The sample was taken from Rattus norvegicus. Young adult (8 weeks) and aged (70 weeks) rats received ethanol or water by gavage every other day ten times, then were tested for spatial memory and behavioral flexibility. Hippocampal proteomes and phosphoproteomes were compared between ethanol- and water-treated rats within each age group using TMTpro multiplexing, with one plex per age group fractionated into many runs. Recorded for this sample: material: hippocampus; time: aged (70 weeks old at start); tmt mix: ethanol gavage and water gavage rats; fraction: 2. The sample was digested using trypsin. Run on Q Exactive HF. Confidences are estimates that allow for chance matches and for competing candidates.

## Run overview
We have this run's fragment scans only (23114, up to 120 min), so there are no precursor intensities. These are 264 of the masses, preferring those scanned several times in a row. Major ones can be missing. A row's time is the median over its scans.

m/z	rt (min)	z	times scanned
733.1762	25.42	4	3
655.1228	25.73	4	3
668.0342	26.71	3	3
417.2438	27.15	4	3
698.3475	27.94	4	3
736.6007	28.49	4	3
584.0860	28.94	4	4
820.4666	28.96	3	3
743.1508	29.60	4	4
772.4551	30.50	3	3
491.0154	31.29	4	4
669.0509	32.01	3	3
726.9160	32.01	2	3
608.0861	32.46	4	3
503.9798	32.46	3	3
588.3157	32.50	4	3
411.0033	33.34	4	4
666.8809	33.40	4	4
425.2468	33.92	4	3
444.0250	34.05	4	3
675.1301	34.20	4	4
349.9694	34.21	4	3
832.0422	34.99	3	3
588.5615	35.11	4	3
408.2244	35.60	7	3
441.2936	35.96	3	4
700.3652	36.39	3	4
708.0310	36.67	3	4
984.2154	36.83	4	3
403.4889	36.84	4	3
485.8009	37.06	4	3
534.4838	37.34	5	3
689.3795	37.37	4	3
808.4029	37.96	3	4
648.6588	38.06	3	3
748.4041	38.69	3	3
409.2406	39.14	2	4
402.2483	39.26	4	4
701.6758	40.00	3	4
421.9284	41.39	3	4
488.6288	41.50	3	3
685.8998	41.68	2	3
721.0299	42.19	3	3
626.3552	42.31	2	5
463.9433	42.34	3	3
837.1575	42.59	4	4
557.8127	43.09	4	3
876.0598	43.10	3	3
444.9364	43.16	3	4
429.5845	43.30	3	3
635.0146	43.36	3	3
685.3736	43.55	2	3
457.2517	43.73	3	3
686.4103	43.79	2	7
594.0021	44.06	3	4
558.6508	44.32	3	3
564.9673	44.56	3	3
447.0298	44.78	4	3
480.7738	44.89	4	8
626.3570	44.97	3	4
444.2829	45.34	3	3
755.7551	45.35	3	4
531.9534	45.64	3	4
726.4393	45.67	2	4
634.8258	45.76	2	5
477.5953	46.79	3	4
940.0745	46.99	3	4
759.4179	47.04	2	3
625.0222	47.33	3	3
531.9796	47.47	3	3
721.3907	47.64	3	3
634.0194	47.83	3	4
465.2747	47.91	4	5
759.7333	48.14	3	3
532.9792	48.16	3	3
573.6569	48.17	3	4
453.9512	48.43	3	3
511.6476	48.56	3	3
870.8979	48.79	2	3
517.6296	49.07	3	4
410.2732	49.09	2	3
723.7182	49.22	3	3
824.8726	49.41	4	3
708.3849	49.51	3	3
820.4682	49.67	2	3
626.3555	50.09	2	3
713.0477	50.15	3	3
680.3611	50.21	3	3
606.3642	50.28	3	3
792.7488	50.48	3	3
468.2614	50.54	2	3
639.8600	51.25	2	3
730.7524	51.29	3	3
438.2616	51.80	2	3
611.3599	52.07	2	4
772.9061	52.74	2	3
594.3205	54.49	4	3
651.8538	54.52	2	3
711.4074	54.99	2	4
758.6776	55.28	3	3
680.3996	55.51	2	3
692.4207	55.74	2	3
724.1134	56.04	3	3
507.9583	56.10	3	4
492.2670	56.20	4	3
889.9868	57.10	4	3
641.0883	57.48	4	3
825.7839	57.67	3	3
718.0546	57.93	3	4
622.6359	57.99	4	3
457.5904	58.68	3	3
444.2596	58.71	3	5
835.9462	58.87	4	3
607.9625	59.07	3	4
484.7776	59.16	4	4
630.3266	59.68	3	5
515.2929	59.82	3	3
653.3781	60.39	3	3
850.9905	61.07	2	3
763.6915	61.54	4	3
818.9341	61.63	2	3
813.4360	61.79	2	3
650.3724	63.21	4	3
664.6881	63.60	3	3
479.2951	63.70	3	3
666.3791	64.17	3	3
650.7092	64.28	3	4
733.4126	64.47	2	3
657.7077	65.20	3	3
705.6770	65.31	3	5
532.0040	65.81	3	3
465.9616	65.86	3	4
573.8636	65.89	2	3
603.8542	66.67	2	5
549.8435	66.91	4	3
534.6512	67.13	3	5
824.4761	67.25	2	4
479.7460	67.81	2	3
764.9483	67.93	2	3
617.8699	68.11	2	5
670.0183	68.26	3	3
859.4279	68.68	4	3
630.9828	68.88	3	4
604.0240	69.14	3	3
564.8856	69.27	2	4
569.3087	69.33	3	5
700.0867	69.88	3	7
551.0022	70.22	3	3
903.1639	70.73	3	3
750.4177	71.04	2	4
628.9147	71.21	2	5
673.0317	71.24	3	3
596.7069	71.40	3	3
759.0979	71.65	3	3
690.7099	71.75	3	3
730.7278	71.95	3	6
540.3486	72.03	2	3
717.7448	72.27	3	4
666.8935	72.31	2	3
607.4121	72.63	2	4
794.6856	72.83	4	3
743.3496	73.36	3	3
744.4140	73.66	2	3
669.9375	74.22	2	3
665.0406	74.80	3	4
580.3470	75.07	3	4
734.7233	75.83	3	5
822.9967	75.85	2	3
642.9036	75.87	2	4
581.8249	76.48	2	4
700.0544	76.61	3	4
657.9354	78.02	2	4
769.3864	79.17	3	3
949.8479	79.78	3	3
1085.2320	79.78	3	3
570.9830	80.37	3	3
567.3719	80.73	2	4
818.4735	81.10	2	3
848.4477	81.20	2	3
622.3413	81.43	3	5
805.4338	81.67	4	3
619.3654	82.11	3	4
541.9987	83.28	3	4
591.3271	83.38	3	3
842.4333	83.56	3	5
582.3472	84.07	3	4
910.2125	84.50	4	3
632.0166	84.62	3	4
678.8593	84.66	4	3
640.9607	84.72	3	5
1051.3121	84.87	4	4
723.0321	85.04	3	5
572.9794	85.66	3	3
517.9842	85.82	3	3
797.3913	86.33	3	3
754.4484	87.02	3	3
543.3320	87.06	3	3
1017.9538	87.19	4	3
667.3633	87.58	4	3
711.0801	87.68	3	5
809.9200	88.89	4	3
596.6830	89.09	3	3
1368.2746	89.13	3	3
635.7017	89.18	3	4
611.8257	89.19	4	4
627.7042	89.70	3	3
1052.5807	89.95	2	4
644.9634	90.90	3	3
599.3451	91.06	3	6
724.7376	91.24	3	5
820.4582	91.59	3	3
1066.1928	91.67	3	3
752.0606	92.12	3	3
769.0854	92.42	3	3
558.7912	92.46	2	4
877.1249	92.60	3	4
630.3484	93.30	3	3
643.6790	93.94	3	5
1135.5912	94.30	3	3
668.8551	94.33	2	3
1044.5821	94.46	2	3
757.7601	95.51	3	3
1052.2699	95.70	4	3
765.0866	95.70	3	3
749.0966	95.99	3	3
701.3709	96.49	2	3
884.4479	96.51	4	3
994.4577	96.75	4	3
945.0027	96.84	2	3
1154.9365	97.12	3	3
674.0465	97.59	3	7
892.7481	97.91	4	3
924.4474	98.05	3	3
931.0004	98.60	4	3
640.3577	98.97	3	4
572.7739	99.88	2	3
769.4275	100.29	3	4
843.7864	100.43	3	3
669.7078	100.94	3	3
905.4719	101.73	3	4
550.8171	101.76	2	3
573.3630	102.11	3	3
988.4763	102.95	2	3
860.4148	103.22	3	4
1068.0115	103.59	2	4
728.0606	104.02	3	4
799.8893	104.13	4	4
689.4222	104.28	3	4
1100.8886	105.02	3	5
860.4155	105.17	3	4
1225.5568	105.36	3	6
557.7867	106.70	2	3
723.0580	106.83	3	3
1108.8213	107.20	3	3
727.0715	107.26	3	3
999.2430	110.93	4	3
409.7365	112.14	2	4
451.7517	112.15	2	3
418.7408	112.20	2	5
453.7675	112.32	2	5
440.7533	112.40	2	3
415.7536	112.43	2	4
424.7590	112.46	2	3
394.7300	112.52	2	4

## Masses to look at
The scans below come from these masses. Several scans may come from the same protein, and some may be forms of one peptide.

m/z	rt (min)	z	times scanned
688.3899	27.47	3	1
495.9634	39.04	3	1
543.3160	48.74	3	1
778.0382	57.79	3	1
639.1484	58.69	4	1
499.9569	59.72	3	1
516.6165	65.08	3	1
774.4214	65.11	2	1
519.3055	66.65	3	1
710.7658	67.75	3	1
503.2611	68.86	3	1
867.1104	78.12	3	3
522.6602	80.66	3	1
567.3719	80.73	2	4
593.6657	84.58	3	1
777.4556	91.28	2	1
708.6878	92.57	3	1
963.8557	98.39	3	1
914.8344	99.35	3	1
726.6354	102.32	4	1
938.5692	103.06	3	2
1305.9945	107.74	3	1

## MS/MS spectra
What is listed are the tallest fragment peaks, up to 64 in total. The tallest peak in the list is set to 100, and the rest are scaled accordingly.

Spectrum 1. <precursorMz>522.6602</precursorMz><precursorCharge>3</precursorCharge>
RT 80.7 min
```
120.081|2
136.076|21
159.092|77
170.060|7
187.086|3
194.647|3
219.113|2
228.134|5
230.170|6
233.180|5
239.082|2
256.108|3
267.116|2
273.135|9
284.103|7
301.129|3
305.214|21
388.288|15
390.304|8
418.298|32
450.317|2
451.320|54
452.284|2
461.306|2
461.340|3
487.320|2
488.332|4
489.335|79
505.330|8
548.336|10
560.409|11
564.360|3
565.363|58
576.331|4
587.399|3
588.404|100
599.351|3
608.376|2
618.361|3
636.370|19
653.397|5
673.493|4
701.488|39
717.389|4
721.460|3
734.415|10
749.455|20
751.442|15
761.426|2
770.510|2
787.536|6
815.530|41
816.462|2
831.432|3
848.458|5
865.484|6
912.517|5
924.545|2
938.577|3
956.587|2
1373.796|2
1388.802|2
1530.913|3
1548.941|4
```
Peptide candidates:
* [+304.2071]-LAVLNWNK[+304.2071]	high
Protein: Spermidine/spermine N1-acetyltransferase family member 2 (Sat2, A0A0G2K1J8)
Fragment matches: 159.092 imm. W, 228.134 int LN, 273.135 int NW-CO, 301.129 int NW, 305.214 cleaved tag, 390.304 a1, 418.298 b1, 451.320 y1, 461.340 a2, 489.335 b2, 548.336 y2-NH3, 560.409 a3, 565.363 y2, 588.404 b3, 673.493 a4, 701.488 b4, 734.415 y3-NH3, 751.442 y3, 787.536 a5, 815.530 b5, 848.458 y4-NH3, 865.484 y4

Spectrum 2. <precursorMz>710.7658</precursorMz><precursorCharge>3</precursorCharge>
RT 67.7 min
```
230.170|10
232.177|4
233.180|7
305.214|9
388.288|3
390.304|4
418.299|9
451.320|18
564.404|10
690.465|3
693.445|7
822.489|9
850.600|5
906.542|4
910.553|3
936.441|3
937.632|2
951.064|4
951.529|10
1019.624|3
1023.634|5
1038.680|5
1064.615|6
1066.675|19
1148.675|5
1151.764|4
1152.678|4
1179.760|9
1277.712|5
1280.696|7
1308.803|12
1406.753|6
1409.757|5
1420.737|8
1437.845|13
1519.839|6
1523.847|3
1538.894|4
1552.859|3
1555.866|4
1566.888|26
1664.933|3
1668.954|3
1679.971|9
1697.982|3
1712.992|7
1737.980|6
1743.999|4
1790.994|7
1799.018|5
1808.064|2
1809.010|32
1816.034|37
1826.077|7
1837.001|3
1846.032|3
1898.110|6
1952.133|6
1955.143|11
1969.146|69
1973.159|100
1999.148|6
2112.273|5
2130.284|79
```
Peptide candidates:
* [+304.2071]-IK[+304.2071]SEIEEELK[+304.2071]	high
Protein: Bcl2-like 13 (Bcl2l13, A0A8I6ABQ2)
Fragment matches: 305.214 cleaved tag, 390.304 a1, 418.299 b1, 451.320 y1, 564.404 y2, 693.445 y3, 822.489 y4, 850.600 b2, 937.632 b3, 951.529 y5, 1038.680 a4, 1064.615 y6, 1066.675 b4, 1151.764 a5, 1179.760 b5, 1280.696 y8, 1308.803 b6, 1437.845 b7, 1538.894 a8, 1566.888 b8, 1679.971 b9, 1712.992 y9, 2130.284 parent

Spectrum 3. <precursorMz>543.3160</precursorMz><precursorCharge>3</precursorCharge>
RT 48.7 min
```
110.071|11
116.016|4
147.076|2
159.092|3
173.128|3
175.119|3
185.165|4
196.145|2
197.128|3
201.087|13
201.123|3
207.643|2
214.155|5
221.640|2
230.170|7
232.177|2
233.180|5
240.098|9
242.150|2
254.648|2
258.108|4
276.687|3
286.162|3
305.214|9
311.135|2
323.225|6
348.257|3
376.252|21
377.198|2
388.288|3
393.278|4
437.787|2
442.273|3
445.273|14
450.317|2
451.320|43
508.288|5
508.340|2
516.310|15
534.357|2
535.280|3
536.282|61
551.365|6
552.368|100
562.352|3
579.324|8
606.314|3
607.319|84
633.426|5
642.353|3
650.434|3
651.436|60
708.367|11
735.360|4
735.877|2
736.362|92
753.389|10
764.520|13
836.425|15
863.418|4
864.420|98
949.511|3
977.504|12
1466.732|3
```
Peptide candidates:
* [+304.2071]-AC[+57.0215]AEQIVTK[+304.2071]	high
Protein: Rho guanine nucleotide exchange factor 12 (Arhgef12, Q5BMA6)
Fragment matches: 173.128 int VT-CO, 201.087 int AE, 201.123 int VT, 214.155 int QI-CO, 240.098 int EQ-H2O, 242.150 int QI, 258.108 int EQ, 276.687 y2^2+, 305.214 cleaved tag, 348.257 a1, 376.252 b1, 437.787 y5-H2O^2+, 451.320 y1, 508.288 a2, 534.357 y2-H2O, 536.282 b2, 552.368 y2, 579.324 a3, 607.319 b3, 633.426 y3-H2O, 651.436 y3, 708.367 a4, 736.362 b4, 764.520 y4, 836.425 a5, 864.420 b5, 949.511 a6, 977.504 b6

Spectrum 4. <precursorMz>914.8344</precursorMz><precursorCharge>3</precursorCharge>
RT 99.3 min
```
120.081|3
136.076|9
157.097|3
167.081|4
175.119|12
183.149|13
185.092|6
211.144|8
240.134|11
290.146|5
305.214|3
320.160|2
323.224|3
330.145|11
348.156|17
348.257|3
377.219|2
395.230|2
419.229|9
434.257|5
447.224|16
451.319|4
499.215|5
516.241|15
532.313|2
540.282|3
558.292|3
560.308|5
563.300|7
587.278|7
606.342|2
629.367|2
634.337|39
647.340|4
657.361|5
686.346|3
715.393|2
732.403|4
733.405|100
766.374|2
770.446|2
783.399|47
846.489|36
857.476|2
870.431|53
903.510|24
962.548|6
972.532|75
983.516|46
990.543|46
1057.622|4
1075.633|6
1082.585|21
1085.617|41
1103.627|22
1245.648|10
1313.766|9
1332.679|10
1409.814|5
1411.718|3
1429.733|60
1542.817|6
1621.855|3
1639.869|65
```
Peptide candidates:
* [+304.2071]-EEAVLGSIPLPSYVISPVAPEDR	high
Protein: Pleckstrin homology domain containing A7 (Plekha7, A0A8I6A1V7)
Fragment matches: 136.076 imm. Y, 157.097 int PS-CO, 167.081 int PS-H2O, 175.119 y1, 183.149 int IP-CO, 185.092 int PS, 211.144 int IP, 290.146 y2, 305.214 cleaved tag, 330.145 int PSY-H2O, 348.156 int PSY, 395.230 int PLPS, 434.257 b1, 447.224 int PSYV, 499.215 y4-NH3, 516.241 y4, 558.292 int PLPSY, 560.308 int PSYVI, 563.300 b2, 587.278 y5, 606.342 a3, 634.337 b3, 647.340 int PSYVIS, 657.361 int PLPSYV, 686.346 y6, 715.393 b4-H2O, 733.405 b4, 766.374 y7-NH3, 783.399 y7, 846.489 b5, 870.431 y8, 903.510 b6, 962.548 a7, 972.532 b7-H2O, 983.516 y9, 990.543 b7, 1075.633 a8, 1082.585 y10, 1085.617 b8-H2O, 1103.627 b8, 1245.648 y11, 1313.766 b10, 1332.679 y12, 1411.718 y13-H2O, 1429.733 y13, 1542.817 y14, 1621.855 y15-H2O, 1639.869 y15

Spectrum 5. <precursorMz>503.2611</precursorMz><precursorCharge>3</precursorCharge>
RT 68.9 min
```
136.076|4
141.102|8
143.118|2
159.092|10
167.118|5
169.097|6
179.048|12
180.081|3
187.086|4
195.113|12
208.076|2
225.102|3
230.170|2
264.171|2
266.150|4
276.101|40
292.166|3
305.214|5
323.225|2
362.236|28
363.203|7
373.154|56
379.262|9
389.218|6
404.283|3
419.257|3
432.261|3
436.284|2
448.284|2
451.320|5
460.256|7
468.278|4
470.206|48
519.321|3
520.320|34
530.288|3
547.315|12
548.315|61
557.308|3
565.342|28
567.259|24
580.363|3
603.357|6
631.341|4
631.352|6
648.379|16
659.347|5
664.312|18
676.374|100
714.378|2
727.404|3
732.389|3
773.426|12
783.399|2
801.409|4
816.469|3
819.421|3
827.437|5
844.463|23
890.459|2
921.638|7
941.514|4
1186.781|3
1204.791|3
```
Peptide candidates:
* [+304.2071]-GWQPAPPPPPC[+57.0215]	high
Protein: Cholesterol 24-hydroxylase (Cyp46a1_predicted, A6KBG0)
Fragment matches: 141.102 int PA-CO, 159.092 imm. W, 167.118 int PP-CO, 169.097 int PA, 179.048 y1, 195.113 int PP, 266.150 int PAP, 276.101 y2, 292.166 int PPP, 305.214 cleaved tag, 362.236 b1, 363.203 int PAPP, 373.154 y3, 389.218 int PPPP, 460.256 int PAPPP, 470.206 y4, 520.320 a2, 548.315 b2, 557.308 int PAPPPP, 567.259 y5, 648.379 a3, 659.347 b3-NH3, 664.312 y6, 676.374 b3, 773.426 b4, 816.469 a5, 827.437 b5-NH3, 844.463 b5, 941.514 b6

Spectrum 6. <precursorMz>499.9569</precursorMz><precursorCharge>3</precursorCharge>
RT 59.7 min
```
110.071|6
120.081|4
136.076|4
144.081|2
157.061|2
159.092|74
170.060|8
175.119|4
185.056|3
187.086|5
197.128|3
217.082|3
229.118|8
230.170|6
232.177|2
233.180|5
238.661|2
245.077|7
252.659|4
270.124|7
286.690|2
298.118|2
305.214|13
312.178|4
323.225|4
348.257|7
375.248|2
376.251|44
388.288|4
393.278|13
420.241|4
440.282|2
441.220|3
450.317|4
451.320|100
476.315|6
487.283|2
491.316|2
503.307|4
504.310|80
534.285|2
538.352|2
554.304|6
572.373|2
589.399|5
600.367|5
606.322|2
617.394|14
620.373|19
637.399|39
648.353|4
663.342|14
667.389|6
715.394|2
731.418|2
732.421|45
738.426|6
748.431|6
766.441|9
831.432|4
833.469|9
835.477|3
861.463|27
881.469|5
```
Peptide candidates:
* [+304.2071]-AQLDEWK[+304.2071]	high
Protein: RNA-binding protein 25 (Rbm25, A0A8I6GMR5)
Fragment matches: 159.092 imm. W, 217.082 int DE-CO, 229.118 int LD, 245.077 int DE, 305.214 cleaved tag, 348.257 a1, 376.251 b1, 451.320 y1, 476.315 a2, 487.283 b2-NH3, 504.310 b2, 589.399 a3, 600.367 b3-NH3, 617.394 b3, 620.373 y2-NH3, 637.399 y2, 715.394 b4-NH3, 732.421 b4, 748.431 y3-H2O, 766.441 y3, 833.469 a5, 861.463 b5, 881.469 y4
Probable second peptide in the scan: [+304.2071]-DWGPALLEHR, 3+, precursor 499.94. Ions: 175.119 y1, 312.178 y2, 441.220 y3, 554.304 y4, 606.322 b2, 663.342 b3, 667.389 y5, 738.426 y6, 831.432 b5, 835.477 y7

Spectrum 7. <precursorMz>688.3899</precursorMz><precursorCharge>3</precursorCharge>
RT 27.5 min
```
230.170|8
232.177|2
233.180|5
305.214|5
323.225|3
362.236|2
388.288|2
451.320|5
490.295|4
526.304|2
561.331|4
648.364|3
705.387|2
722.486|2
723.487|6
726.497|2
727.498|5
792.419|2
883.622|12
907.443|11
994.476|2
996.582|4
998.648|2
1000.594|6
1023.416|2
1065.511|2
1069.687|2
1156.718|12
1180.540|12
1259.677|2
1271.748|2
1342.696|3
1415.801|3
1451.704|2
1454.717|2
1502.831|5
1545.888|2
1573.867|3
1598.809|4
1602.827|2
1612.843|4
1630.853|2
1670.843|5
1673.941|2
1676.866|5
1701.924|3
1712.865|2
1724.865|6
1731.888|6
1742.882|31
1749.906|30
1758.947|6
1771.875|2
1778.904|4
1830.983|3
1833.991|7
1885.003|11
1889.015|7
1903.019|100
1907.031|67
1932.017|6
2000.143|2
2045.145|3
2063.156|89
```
Peptide candidates:
* [+304.2071]-GGAASGSDSADK[+304.2071]K[+304.2071]	high
Protein: Peptidyl-prolyl cis-trans isomerase (Pin4, A0ABK0LY56)
Fragment matches: 305.214 cleaved tag, 362.236 b1, 451.320 y1, 490.295 b3, 561.331 b4, 648.364 b5, 705.387 b6, 792.419 b7, 883.622 y2, 907.443 b8, 994.476 b9, 998.648 y3, 1065.511 b10, 1069.687 y4, 1156.718 y5, 1180.540 b11, 1271.748 y6, 1415.801 y8, 1502.831 y9, 1573.867 y10, 1612.843 b12, 1701.924 y12, 2063.156 parent

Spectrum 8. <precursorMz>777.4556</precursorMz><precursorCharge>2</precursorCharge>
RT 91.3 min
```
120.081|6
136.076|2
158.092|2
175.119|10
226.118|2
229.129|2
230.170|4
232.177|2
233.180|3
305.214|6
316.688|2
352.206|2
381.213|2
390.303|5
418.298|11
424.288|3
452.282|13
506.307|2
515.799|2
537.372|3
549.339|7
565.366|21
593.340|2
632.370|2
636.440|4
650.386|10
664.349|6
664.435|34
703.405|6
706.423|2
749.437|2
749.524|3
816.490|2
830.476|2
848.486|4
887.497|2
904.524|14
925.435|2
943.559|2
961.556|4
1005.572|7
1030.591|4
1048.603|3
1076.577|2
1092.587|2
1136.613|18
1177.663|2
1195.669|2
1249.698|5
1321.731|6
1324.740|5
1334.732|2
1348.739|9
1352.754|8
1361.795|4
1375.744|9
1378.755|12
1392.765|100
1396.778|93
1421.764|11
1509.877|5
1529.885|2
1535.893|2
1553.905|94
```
Peptide candidates:
* [+304.2071]-LMTPTLSFLAR	high
Protein: MAP7 domain-containing protein 1 (Map7d1, A0A8I5ZM56)
Fragment matches: 120.081 imm. F, 158.092 y1-NH3, 175.119 y1, 229.129 y2-NH3, 305.214 cleaved tag, 390.303 a1, 418.298 b1, 506.307 y4, 549.339 b2, 593.340 y5, 632.370 b3-H2O, 650.386 b3, 706.423 y6, 830.476 b5-H2O, 848.486 b5, 887.497 y8-NH3, 904.524 y8, 943.559 b6-H2O, 1005.572 y9, 1030.591 b7-H2O, 1048.603 b7, 1136.613 y10, 1177.663 b8-H2O, 1195.669 b8, 1553.905 parent

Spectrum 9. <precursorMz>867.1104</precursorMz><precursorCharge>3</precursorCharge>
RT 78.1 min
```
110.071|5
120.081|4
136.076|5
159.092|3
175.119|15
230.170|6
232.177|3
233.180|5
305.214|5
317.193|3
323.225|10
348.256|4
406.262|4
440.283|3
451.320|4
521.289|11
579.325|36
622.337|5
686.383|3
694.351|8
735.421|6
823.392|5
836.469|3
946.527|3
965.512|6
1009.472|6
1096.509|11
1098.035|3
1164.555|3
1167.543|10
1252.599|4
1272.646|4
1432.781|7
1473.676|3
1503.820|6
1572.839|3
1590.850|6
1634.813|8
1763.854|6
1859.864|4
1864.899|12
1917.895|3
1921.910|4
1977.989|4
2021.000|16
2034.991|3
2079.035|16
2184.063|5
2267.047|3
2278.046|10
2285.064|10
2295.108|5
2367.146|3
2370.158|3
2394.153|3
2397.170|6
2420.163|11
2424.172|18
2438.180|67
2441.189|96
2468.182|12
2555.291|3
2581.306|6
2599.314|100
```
Peptide candidates:
* [+304.2071]-REDIQITWSFTC[+57.0215]APETAIR isolated at M+1	very low
* [+304.2071]-M[+15.9949]TASTNMNASSSRSHMLIAIR	very low
* [+304.2071]-REDIQ[+0.9840]ITWSFTC[+57.0215]APETAIR	very low
Protein: C2 calcium-dependent domain containing 2 (C2cd2, A6IQH6), if the peptide is right
Fragment matches for the leading candidate: 120.081 imm. F, 159.092 imm. W, 175.119 y1, 305.214 cleaved tag, 686.383 y6, 946.527 b5, 1252.599 y11, 1634.813 y14-H2O, 1763.854 y15-NH3

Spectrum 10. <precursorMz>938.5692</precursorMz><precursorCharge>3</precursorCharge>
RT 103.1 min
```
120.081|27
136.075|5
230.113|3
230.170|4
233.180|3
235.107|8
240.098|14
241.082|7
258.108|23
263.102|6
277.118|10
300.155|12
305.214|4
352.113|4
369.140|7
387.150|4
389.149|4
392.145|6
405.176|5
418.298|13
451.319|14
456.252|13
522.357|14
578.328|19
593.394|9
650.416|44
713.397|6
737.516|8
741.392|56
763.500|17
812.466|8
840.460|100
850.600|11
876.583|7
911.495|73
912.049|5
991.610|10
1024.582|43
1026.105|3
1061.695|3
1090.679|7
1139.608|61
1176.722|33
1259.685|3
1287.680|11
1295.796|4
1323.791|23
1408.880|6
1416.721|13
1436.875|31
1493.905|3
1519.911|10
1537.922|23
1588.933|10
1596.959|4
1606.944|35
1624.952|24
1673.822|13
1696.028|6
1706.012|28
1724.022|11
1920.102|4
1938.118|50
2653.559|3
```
Peptide candidates:
* [+304.2071]-K[+304.2071]LPNDFLTSVVDLIGAAK[+304.2071]	high
Protein: Connector enhancer of kinase suppressor of ras 2 (Cnksr2, Q9Z1T4)
Fragment matches: 120.081 imm. F, 235.107 int DF-CO, 263.102 int DF, 305.214 cleaved tag, 451.319 y1, 522.357 y2, 593.394 y3, 650.416 y4, 737.516 b1, 763.500 y5, 850.600 b2, 876.583 y6, 912.049 b11^2+, 991.610 y7, 1026.105 b13^2+, 1061.695 b4, 1090.679 y8, 1176.722 b5, 1295.796 a6, 1323.791 b6, 1408.880 a7, 1436.875 b7, 1519.911 b8-H2O, 1537.922 b8, 1596.959 a9, 1606.944 b9-H2O, 1624.952 b9, 1696.028 a10, 1706.012 b10-H2O, 1724.022 b10, 1920.102 b12-H2O, 1938.118 b12

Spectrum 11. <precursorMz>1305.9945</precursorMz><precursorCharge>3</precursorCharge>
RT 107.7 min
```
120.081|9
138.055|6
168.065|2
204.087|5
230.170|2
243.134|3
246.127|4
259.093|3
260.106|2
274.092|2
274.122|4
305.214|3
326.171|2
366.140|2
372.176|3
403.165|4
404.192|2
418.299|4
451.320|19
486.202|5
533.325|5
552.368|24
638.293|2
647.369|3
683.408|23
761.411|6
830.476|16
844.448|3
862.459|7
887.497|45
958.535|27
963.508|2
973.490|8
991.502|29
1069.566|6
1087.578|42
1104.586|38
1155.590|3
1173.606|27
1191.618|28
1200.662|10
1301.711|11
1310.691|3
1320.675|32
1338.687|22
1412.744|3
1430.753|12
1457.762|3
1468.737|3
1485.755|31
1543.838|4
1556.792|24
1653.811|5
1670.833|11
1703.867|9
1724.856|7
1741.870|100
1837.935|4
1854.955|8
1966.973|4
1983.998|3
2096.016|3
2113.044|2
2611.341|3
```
Peptide candidates:
* [+304.2071]-LDNNTELSFFANALEEVC[+57.0215]IETIEAGFMTK[+304.2071] isolated at M+1	high
Protein: Isocitrate dehydrogenase [NADP] cytoplasmic (Idh1, P41562)
Fragment matches: 120.081 imm. F, 243.134 int EL, 246.127 int C[+57.0215]I-CO, 259.093 int EE, 260.106 int VC[+57.0215], 274.122 int C[+57.0215]I, 305.214 cleaved tag, 372.176 int LEE, 403.165 int C[+57.0215]IE, 404.192 int FANA, 418.299 b1, 451.320 y1, 533.325 b2, 552.368 y2, 647.369 b3, 683.408 y3, 761.411 b4, 830.476 y4, 844.448 b5-H2O, 862.459 b5, 887.497 y5, 958.535 y6, 963.508 a6, 973.490 b6-H2O, 991.502 b6, 1069.566 y7-H2O, 1087.578 y7, 1104.586 b7, 1173.606 b8-H2O, 1191.618 b8, 1200.662 y8, 1301.711 y9, 1310.691 a9, 1320.675 b9-H2O, 1338.687 b9, 1412.744 y10-H2O, 1430.753 y10, 1457.762 a10, 1468.737 b10-NH3, 1485.755 b10, 1543.838 y11, 1556.792 b11, 1653.811 b12-NH3, 1670.833 b12, 1703.867 y12, 1724.856 b13-NH3, 1741.870 b13, 1837.935 b14-NH3, 1854.955 b14, 1966.973 b15-NH3, 1983.998 b15, 2096.016 b16-NH3, 2113.044 b16

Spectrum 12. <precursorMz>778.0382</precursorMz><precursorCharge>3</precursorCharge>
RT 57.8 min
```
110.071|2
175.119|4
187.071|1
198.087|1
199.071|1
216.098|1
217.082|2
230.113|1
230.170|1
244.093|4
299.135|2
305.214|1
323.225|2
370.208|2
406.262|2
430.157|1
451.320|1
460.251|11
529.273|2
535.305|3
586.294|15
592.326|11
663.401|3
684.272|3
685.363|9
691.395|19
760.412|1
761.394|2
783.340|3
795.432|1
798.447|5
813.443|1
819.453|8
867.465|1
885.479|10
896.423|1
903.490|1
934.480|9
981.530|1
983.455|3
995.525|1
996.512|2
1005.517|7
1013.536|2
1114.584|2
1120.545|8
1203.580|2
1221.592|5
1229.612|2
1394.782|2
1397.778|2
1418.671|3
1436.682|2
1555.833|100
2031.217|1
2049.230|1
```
Peptide candidates:
* [+304.2071]-TEGVQDADTQSLVGS[+79.9663]PSTR	high
Protein: Rho guanine nucleotide exchange factor 12 (Arhgef12, Q5BMA6)
Fragment matches: 175.119 y1, 187.071 int EG, 198.087 int QS-H2O, 199.071 int DT-H2O, 216.098 int QS, 217.082 int DT, 230.113 int TQ, 244.093 int QD, 305.214 cleaved tag, 406.262 b1, 430.157 int QDAD, 460.251 y4, 529.273 y5-H3PO4, 535.305 b2, 586.294 y6-H3PO4, 592.326 b3, 663.401 a4, 684.272 y6, 685.363 y7-H3PO4, 691.395 b4, 783.340 y7, 798.447 y8-H3PO4, 819.453 b5, 885.479 y9-H3PO4, 896.423 y8, 934.480 b6, 983.455 y9, 1005.517 b7, 1013.536 y10-H3PO4, 1114.584 y11-H3PO4, 1120.545 b8, 1203.580 b9-H2O, 1221.592 b9, 1229.612 y12-H3PO4, 1418.671 b11-H2O, 1436.682 b11

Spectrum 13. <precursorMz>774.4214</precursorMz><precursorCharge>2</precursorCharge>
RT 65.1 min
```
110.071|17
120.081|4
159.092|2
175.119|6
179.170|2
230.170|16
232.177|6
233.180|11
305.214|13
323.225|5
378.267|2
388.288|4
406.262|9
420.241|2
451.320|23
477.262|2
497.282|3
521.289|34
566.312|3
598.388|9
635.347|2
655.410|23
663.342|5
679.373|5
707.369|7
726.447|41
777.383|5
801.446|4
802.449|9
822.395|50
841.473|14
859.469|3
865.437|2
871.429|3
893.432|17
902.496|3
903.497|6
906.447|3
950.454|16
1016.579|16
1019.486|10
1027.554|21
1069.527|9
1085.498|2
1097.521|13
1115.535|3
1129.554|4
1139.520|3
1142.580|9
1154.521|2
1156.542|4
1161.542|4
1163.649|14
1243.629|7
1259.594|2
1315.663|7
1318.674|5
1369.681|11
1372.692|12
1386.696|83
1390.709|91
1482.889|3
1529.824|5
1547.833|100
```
Peptide candidates:
* [+304.2071]-TDWDAGFK[+304.2071]	high
Protein: Nuclear cap-binding protein subunit 2 (Ncbp2, B1WC40)
Fragment matches: 120.081 imm. F, 159.092 imm. W, 305.214 cleaved tag, 378.267 a1, 406.262 b1, 451.320 y1, 521.289 b2, 598.388 y2, 655.410 y3, 679.373 a3, 707.369 b3, 726.447 y4, 822.395 b4, 841.473 y5, 865.437 a5, 893.432 b5, 950.454 b6, 1027.554 y6, 1069.527 a7, 1097.521 b7, 1142.580 y7, 1547.833 parent

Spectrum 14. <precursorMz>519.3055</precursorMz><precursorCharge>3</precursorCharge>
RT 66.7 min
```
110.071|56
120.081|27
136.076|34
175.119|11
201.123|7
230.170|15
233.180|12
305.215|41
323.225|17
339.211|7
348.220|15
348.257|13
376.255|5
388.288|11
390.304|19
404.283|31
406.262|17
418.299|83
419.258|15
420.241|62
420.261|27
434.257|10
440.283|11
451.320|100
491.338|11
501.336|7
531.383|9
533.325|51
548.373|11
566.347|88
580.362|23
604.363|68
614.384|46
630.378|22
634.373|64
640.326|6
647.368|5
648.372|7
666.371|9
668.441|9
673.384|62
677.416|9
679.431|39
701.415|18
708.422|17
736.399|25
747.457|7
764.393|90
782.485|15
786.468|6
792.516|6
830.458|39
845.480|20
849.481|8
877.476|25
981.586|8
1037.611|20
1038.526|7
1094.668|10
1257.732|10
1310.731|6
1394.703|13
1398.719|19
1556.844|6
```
Peptide candidates:
* [+304.2071]-VEAC[+57.0215]LLDK[+304.2071]	high
Protein: Gamma-interferon-inducible lysosomal thiol reductase (Ifi30, Q499T2)
Fragment matches: 305.215 cleaved tag, 404.283 b1, 451.320 y1, 533.325 b2, 566.347 y2, 604.363 b3, 679.431 y3, 736.399 a4, 764.393 b4, 792.516 y4, 849.481 a5, 877.476 b5

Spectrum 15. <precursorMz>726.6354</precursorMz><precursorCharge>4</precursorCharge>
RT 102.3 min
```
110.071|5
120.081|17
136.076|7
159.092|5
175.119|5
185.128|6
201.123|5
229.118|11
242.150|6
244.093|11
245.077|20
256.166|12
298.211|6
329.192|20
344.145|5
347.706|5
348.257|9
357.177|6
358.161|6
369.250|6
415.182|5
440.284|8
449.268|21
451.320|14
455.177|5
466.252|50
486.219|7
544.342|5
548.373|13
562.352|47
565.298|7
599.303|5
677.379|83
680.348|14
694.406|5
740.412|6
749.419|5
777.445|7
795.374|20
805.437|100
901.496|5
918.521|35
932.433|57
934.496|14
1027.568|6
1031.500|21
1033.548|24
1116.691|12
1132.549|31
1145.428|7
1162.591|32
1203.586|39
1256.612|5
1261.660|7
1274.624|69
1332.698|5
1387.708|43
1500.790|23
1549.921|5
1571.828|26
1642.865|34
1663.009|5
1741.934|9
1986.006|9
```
Peptide candidates:
* [+304.2071]-GSLDQLDEVAALIAATVHDVDHPGR	high
Protein: Phosphodiesterase (Pde8b, A0A8I5ZTX5)
Fragment matches: 110.071 imm. H, 175.119 y1, 185.128 int AL, 201.123 int SL, 229.118 int LD, 242.150 int QL, 244.093 int DQ, 245.077 int DE, 256.166 int AAL, 298.211 int ALI, 329.192 y3, 344.145 int DEV, 357.177 int LDQ, 358.161 int LDE, 369.250 int AALI, 415.182 int DEVA, 449.268 b2, 466.252 y4, 486.219 int QLDE, 544.342 b3-H2O, 562.352 b3, 677.379 b4, 680.348 y6, 777.445 a5, 795.374 y7, 805.437 b5, 901.496 b6-NH3, 918.521 b6, 932.433 y8, 1031.500 y9, 1033.548 b7, 1132.549 y10, 1162.591 b8, 1203.586 y11, 1256.612 y12-H2O, 1261.660 b9, 1274.624 y12, 1332.698 b10, 1387.708 y13, 1500.790 y14, 1571.828 y15, 1642.865 y16, 1741.934 y17, 1986.006 y19

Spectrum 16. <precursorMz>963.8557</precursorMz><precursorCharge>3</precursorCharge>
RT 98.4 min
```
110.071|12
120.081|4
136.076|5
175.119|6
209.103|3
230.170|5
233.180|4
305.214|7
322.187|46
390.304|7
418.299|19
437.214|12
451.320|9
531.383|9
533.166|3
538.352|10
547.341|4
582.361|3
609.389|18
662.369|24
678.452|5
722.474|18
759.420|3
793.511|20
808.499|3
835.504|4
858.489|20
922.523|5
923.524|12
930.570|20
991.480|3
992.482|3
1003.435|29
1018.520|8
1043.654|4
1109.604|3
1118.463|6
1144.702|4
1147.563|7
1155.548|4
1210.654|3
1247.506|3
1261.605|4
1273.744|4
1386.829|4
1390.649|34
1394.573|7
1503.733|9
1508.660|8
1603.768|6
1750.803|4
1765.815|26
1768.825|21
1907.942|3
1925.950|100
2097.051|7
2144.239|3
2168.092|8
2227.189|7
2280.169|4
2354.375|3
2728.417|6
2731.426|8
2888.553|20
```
Peptide candidates:
* [+304.2071]-LEDPVC[+57.0215]ENEILETLHAIASK[+304.2071]	high
Protein: Glycine cleavage system P protein (Gldc, A0A8I6AWV3)
Fragment matches: 110.071 imm. H, 209.103 int HA, 305.214 cleaved tag, 322.187 int LHA, 390.304 a1, 418.299 b1, 451.320 y1, 533.166 int C[+57.0215]ENE, 538.352 y2, 547.341 b2, 609.389 y3, 662.369 b3, 722.474 y4, 759.420 b4, 793.511 y5, 858.489 b5, 930.570 y6, 1018.520 b6, 1043.654 y7, 1144.702 y8, 1147.563 b7, 1261.605 b8, 1273.744 y9, 1386.829 y10, 1390.649 b9, 1503.733 b10, 2097.051 b15, 2168.092 b16

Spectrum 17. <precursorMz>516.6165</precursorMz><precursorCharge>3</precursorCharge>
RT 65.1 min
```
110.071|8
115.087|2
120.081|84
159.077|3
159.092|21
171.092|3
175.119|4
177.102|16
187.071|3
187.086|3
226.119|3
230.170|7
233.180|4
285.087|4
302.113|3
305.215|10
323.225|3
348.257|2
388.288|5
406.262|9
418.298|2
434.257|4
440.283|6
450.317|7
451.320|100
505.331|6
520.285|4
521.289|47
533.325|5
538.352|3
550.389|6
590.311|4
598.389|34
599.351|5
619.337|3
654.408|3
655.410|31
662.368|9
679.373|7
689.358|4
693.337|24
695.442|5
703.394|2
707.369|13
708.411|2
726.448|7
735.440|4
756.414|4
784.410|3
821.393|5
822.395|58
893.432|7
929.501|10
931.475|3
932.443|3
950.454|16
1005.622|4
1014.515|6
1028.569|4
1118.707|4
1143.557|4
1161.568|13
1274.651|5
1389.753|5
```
The same neutral mass as scan 13, in a different charge state and at about the same time. The peaks in common include scan 13's b3, b4, b5, b6, y1, y2, y3 and y4.
Peptide candidates:
* [+304.2071]-TDWDAGFK[+304.2071]	high
Protein: Nuclear cap-binding protein subunit 2 (Ncbp2, B1WC40)
Fragment matches: 120.081 imm. F, 159.077 int DA-CO, 159.092 imm. W, 187.071 int DA, 302.113 int DW, 305.215 cleaved tag, 406.262 b1, 451.320 y1, 521.289 b2, 598.389 y2, 655.410 y3, 679.373 a3, 689.358 b3-H2O, 707.369 b3, 726.448 y4, 822.395 b4, 893.432 b5, 932.443 b6-H2O, 950.454 b6

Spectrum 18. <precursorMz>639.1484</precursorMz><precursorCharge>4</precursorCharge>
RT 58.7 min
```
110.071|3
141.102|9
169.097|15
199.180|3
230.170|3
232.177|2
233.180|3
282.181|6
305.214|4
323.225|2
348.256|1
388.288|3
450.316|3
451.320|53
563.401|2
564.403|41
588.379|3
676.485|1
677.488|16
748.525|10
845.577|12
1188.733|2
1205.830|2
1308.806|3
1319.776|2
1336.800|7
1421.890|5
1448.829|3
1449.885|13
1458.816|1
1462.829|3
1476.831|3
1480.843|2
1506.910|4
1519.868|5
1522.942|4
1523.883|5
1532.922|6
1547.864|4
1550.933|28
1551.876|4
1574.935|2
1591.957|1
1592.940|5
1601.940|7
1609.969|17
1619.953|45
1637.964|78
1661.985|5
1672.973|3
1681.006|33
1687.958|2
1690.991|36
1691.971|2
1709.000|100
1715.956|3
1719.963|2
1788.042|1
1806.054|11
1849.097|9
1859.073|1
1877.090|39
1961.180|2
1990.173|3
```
Peptide candidates:
* [+304.2071]-K[+304.2071]RPQSMLTSAPALLK[+304.2071]	high
Protein: Connector enhancer of kinase suppressor of ras 2 (Cnksr2, Q9Z1T4)
Fragment matches: 141.102 int AP-CO, 169.097 int AP, 282.181 int PAL, 305.214 cleaved tag, 451.320 y1, 564.403 y2, 677.488 y3, 748.525 y4, 845.577 y5, 1188.733 b5-NH3, 1308.806 a6, 1319.776 b6-NH3, 1336.800 b6, 1421.890 a7, 1449.885 b7, 1522.942 a8, 1532.922 b8-H2O, 1550.933 b8, 1609.969 a9, 1619.953 b9-H2O, 1637.964 b9, 1681.006 a10, 1690.991 b10-H2O, 1691.971 b10-NH3, 1709.000 b10, 1788.042 b11-H2O, 1806.054 b11, 1849.097 a12, 1859.073 b12-H2O, 1877.090 b12, 1990.173 b13

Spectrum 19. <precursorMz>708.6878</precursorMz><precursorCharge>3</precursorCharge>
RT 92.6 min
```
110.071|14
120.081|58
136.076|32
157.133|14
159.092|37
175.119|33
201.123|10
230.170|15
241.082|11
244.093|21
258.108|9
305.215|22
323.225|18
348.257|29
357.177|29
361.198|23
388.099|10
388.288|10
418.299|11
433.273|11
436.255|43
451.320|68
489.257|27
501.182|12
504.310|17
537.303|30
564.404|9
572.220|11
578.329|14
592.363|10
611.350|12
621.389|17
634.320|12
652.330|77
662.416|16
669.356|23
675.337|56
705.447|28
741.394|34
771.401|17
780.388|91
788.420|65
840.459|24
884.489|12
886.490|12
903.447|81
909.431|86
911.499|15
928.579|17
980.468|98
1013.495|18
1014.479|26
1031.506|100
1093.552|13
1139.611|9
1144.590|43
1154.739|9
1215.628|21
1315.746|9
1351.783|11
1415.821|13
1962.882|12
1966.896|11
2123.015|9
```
Peptide candidates:
* [+304.2071]-MTDQEAIQDLWQWR	high
Protein: Nucleophosmin (Npm1, P13084)
Fragment matches: 159.092 imm. W, 175.119 y1, 244.093 int DQ, 258.108 int QE, 305.215 cleaved tag, 357.177 int IQD, 361.198 y2, 436.255 b1, 489.257 y3, 537.303 b2, 634.320 b3-H2O, 652.330 b3, 675.337 y4, 771.401 y5-NH3, 780.388 b4, 788.420 y5, 903.447 y6, 909.431 b5, 980.468 b6, 1013.495 y7-H2O, 1014.479 y7-NH3, 1031.506 y7, 1093.552 b7, 1144.590 y8, 1215.628 y9

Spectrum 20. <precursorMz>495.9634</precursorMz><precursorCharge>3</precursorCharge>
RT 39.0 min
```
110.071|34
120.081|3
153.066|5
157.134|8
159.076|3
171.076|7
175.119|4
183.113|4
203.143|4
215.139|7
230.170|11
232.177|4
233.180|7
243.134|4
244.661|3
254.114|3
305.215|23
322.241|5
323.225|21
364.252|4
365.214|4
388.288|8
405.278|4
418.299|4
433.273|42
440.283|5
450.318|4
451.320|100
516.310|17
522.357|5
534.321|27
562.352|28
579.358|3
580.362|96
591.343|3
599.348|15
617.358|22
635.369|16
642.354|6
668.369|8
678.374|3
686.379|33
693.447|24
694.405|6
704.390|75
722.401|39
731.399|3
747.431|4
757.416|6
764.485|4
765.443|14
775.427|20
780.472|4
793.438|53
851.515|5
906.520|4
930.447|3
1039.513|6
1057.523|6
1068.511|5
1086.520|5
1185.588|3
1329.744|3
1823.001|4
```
Peptide candidates:
* [+304.2071]-QTTSALEK[+304.2071]	high
Protein: Phosphatase and actin regulator 3 (Phactr3, Q6RFY2)
Fragment matches: 159.076 int SA, 215.139 int LE-CO, 243.134 int LE, 305.215 cleaved tag, 405.278 a1, 433.273 b1, 451.320 y1, 516.310 b2-H2O, 534.321 b2, 562.352 y2-H2O, 580.362 y2, 617.358 b3-H2O, 635.369 b3, 693.447 y3, 694.405 a4, 704.390 b4-H2O, 722.401 b4, 764.485 y4, 765.443 a5, 775.427 b5-H2O, 793.438 b5, 851.515 y5, 906.520 b6

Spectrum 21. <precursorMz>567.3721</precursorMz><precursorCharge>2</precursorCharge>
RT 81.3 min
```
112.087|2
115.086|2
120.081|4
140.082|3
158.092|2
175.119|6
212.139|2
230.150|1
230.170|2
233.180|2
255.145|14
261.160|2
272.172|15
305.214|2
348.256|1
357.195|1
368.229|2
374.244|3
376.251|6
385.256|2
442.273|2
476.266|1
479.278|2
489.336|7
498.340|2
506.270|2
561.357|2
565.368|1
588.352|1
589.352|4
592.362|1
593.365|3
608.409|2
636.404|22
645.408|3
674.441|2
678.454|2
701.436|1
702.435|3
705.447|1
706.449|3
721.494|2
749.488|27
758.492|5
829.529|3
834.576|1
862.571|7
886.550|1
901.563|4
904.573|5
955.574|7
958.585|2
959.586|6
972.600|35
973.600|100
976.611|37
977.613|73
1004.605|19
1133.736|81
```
Peptide candidates:
* [+304.2071]-ALFLIPR	high
Protein: Misshapen-like kinase 1 (Mink1, F1LP90)
Fragment matches: 112.087 imm. R-NH3, 120.081 imm. F, 158.092 y1-NH3, 175.119 y1, 255.145 y2-NH3, 272.172 y2, 305.214 cleaved tag, 348.256 a1, 368.229 y3-NH3, 374.244 int LFL, 376.251 b1, 385.256 y3, 489.336 b2, 498.340 y4, 608.409 a3, 636.404 b3, 645.408 y5, 721.494 a4, 749.488 b4, 758.492 y6, 834.576 a5, 862.571 b5, 1133.736 parent

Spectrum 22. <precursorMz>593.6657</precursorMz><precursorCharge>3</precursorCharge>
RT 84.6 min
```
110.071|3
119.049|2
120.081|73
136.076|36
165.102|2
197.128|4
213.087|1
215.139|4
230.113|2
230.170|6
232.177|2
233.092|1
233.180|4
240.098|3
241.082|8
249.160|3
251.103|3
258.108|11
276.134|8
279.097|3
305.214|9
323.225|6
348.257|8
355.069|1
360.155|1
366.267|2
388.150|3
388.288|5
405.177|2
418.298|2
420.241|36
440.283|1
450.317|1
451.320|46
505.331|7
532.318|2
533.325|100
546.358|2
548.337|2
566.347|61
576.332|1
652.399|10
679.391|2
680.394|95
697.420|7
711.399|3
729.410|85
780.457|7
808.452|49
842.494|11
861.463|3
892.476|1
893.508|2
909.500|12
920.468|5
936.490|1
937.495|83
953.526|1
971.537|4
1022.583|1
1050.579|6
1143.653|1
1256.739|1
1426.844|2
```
Peptide candidates:
* [+304.2071]-DIFQEIYDK[+304.2071]	high
Protein: Isocitrate dehydrogenase [NADP] cytoplasmic (Idh1, P41562)
Fragment matches: 120.081 imm. F, 136.076 imm. Y, 230.113 int QE-CO, 240.098 int QE-H2O, 251.103 int YD-CO, 258.108 int QE, 276.134 int FQ, 279.097 int YD, 305.214 cleaved tag, 405.177 int FQE, 420.241 b1, 451.320 y1, 505.331 a2, 533.325 b2, 548.337 y2-H2O, 566.347 y2, 652.399 a3, 680.394 b3, 711.399 y3-H2O, 729.410 y3, 780.457 a4, 808.452 b4, 842.494 y4, 909.500 a5, 920.468 b5-NH3, 937.495 b5, 953.526 y5-H2O, 971.537 y5, 1022.583 a6, 1050.579 b6

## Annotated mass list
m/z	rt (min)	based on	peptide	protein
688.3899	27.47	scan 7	[+304.2071]-GGAASGSDSADK[+304.2071]K[+304.2071]	Pin4
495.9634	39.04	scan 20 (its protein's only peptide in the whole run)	[+304.2071]-QTTSALEK[+304.2071]	Phactr3 (rests on one peptide)
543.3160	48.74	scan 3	[+304.2071]-AC[+57.0215]AEQIVTK[+304.2071]	Arhgef12
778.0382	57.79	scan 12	[+304.2071]-TEGVQDADTQSLVGS[+79.9663]PSTR	Arhgef12
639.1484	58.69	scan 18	[+304.2071]-K[+304.2071]RPQSMLTSAPALLK[+304.2071]	Cnksr2
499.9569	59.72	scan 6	[+304.2071]-AQLDEWK[+304.2071]	Rbm25
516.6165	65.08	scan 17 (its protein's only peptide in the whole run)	[+304.2071]-TDWDAGFK[+304.2071]	Ncbp2 (rests on one peptide)
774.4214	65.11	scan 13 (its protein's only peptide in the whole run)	[+304.2071]-TDWDAGFK[+304.2071]	Ncbp2 (rests on one peptide)
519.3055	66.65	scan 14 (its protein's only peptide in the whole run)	[+304.2071]-VEAC[+57.0215]LLDK[+304.2071]	Ifi30 (rests on one peptide)
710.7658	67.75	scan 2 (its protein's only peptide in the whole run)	[+304.2071]-IK[+304.2071]SEIEEELK[+304.2071]	Bcl2l13 (rests on one peptide)
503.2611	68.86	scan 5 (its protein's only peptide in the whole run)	[+304.2071]-GWQPAPPPPPC[+57.0215]	Cholesterol 24-hydroxylase (A6KBG0) (rests on one peptide)
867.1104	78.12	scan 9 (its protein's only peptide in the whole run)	[+304.2071]-REDIQITWSFTC[+57.0215]APETAIR isolated at M+1 (only a guess)	C2cd2, if the peptide is right (rests on one peptide)
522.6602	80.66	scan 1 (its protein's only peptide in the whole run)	[+304.2071]-LAVLNWNK[+304.2071]	Sat2 (rests on one peptide)
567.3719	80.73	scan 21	[+304.2071]-ALFLIPR	Mink1
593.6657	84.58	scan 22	[+304.2071]-DIFQEIYDK[+304.2071]	Idh1
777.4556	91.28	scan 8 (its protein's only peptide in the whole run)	[+304.2071]-LMTPTLSFLAR	Map7d1 (rests on one peptide)
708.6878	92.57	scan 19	[+304.2071]-MTDQEAIQDLWQWR	Npm1
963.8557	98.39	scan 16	[+304.2071]-LEDPVC[+57.0215]ENEILETLHAIASK[+304.2071]	Gldc
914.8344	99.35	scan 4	[+304.2071]-EEAVLGSIPLPSYVISPVAPEDR	Plekha7
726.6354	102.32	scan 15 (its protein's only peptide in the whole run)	[+304.2071]-GSLDQLDEVAALIAATVHDVDHPGR	Pde8b (rests on one peptide)
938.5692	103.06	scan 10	[+304.2071]-K[+304.2071]LPNDFLTSVVDLIGAAK[+304.2071]	Cnksr2
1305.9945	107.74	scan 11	[+304.2071]-LDNNTELSFFANALEEVC[+57.0215]IETIEAGFMTK[+304.2071] isolated at M+1	Idh1

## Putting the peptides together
- Scans 3 and 12: 2 peptides of Rho guanine nucleotide exchange factor 12 (Arhgef12, Q5BMA6). These scans cover residues 327-345 and 517-525 of its 1546 residues.
- Scans 10 and 18: 2 peptides of Connector enhancer of kinase suppressor of ras 2 (Cnksr2, Q9Z1T4). These scans cover residues 119-136 and 295-309 of its 1032 residues.
- Scans 11 and 22: 2 peptides of Isocitrate dehydrogenase [NADP] cytoplasmic (Idh1, P41562). These scans cover residues 225-233 and 346-374 of its 414 residues.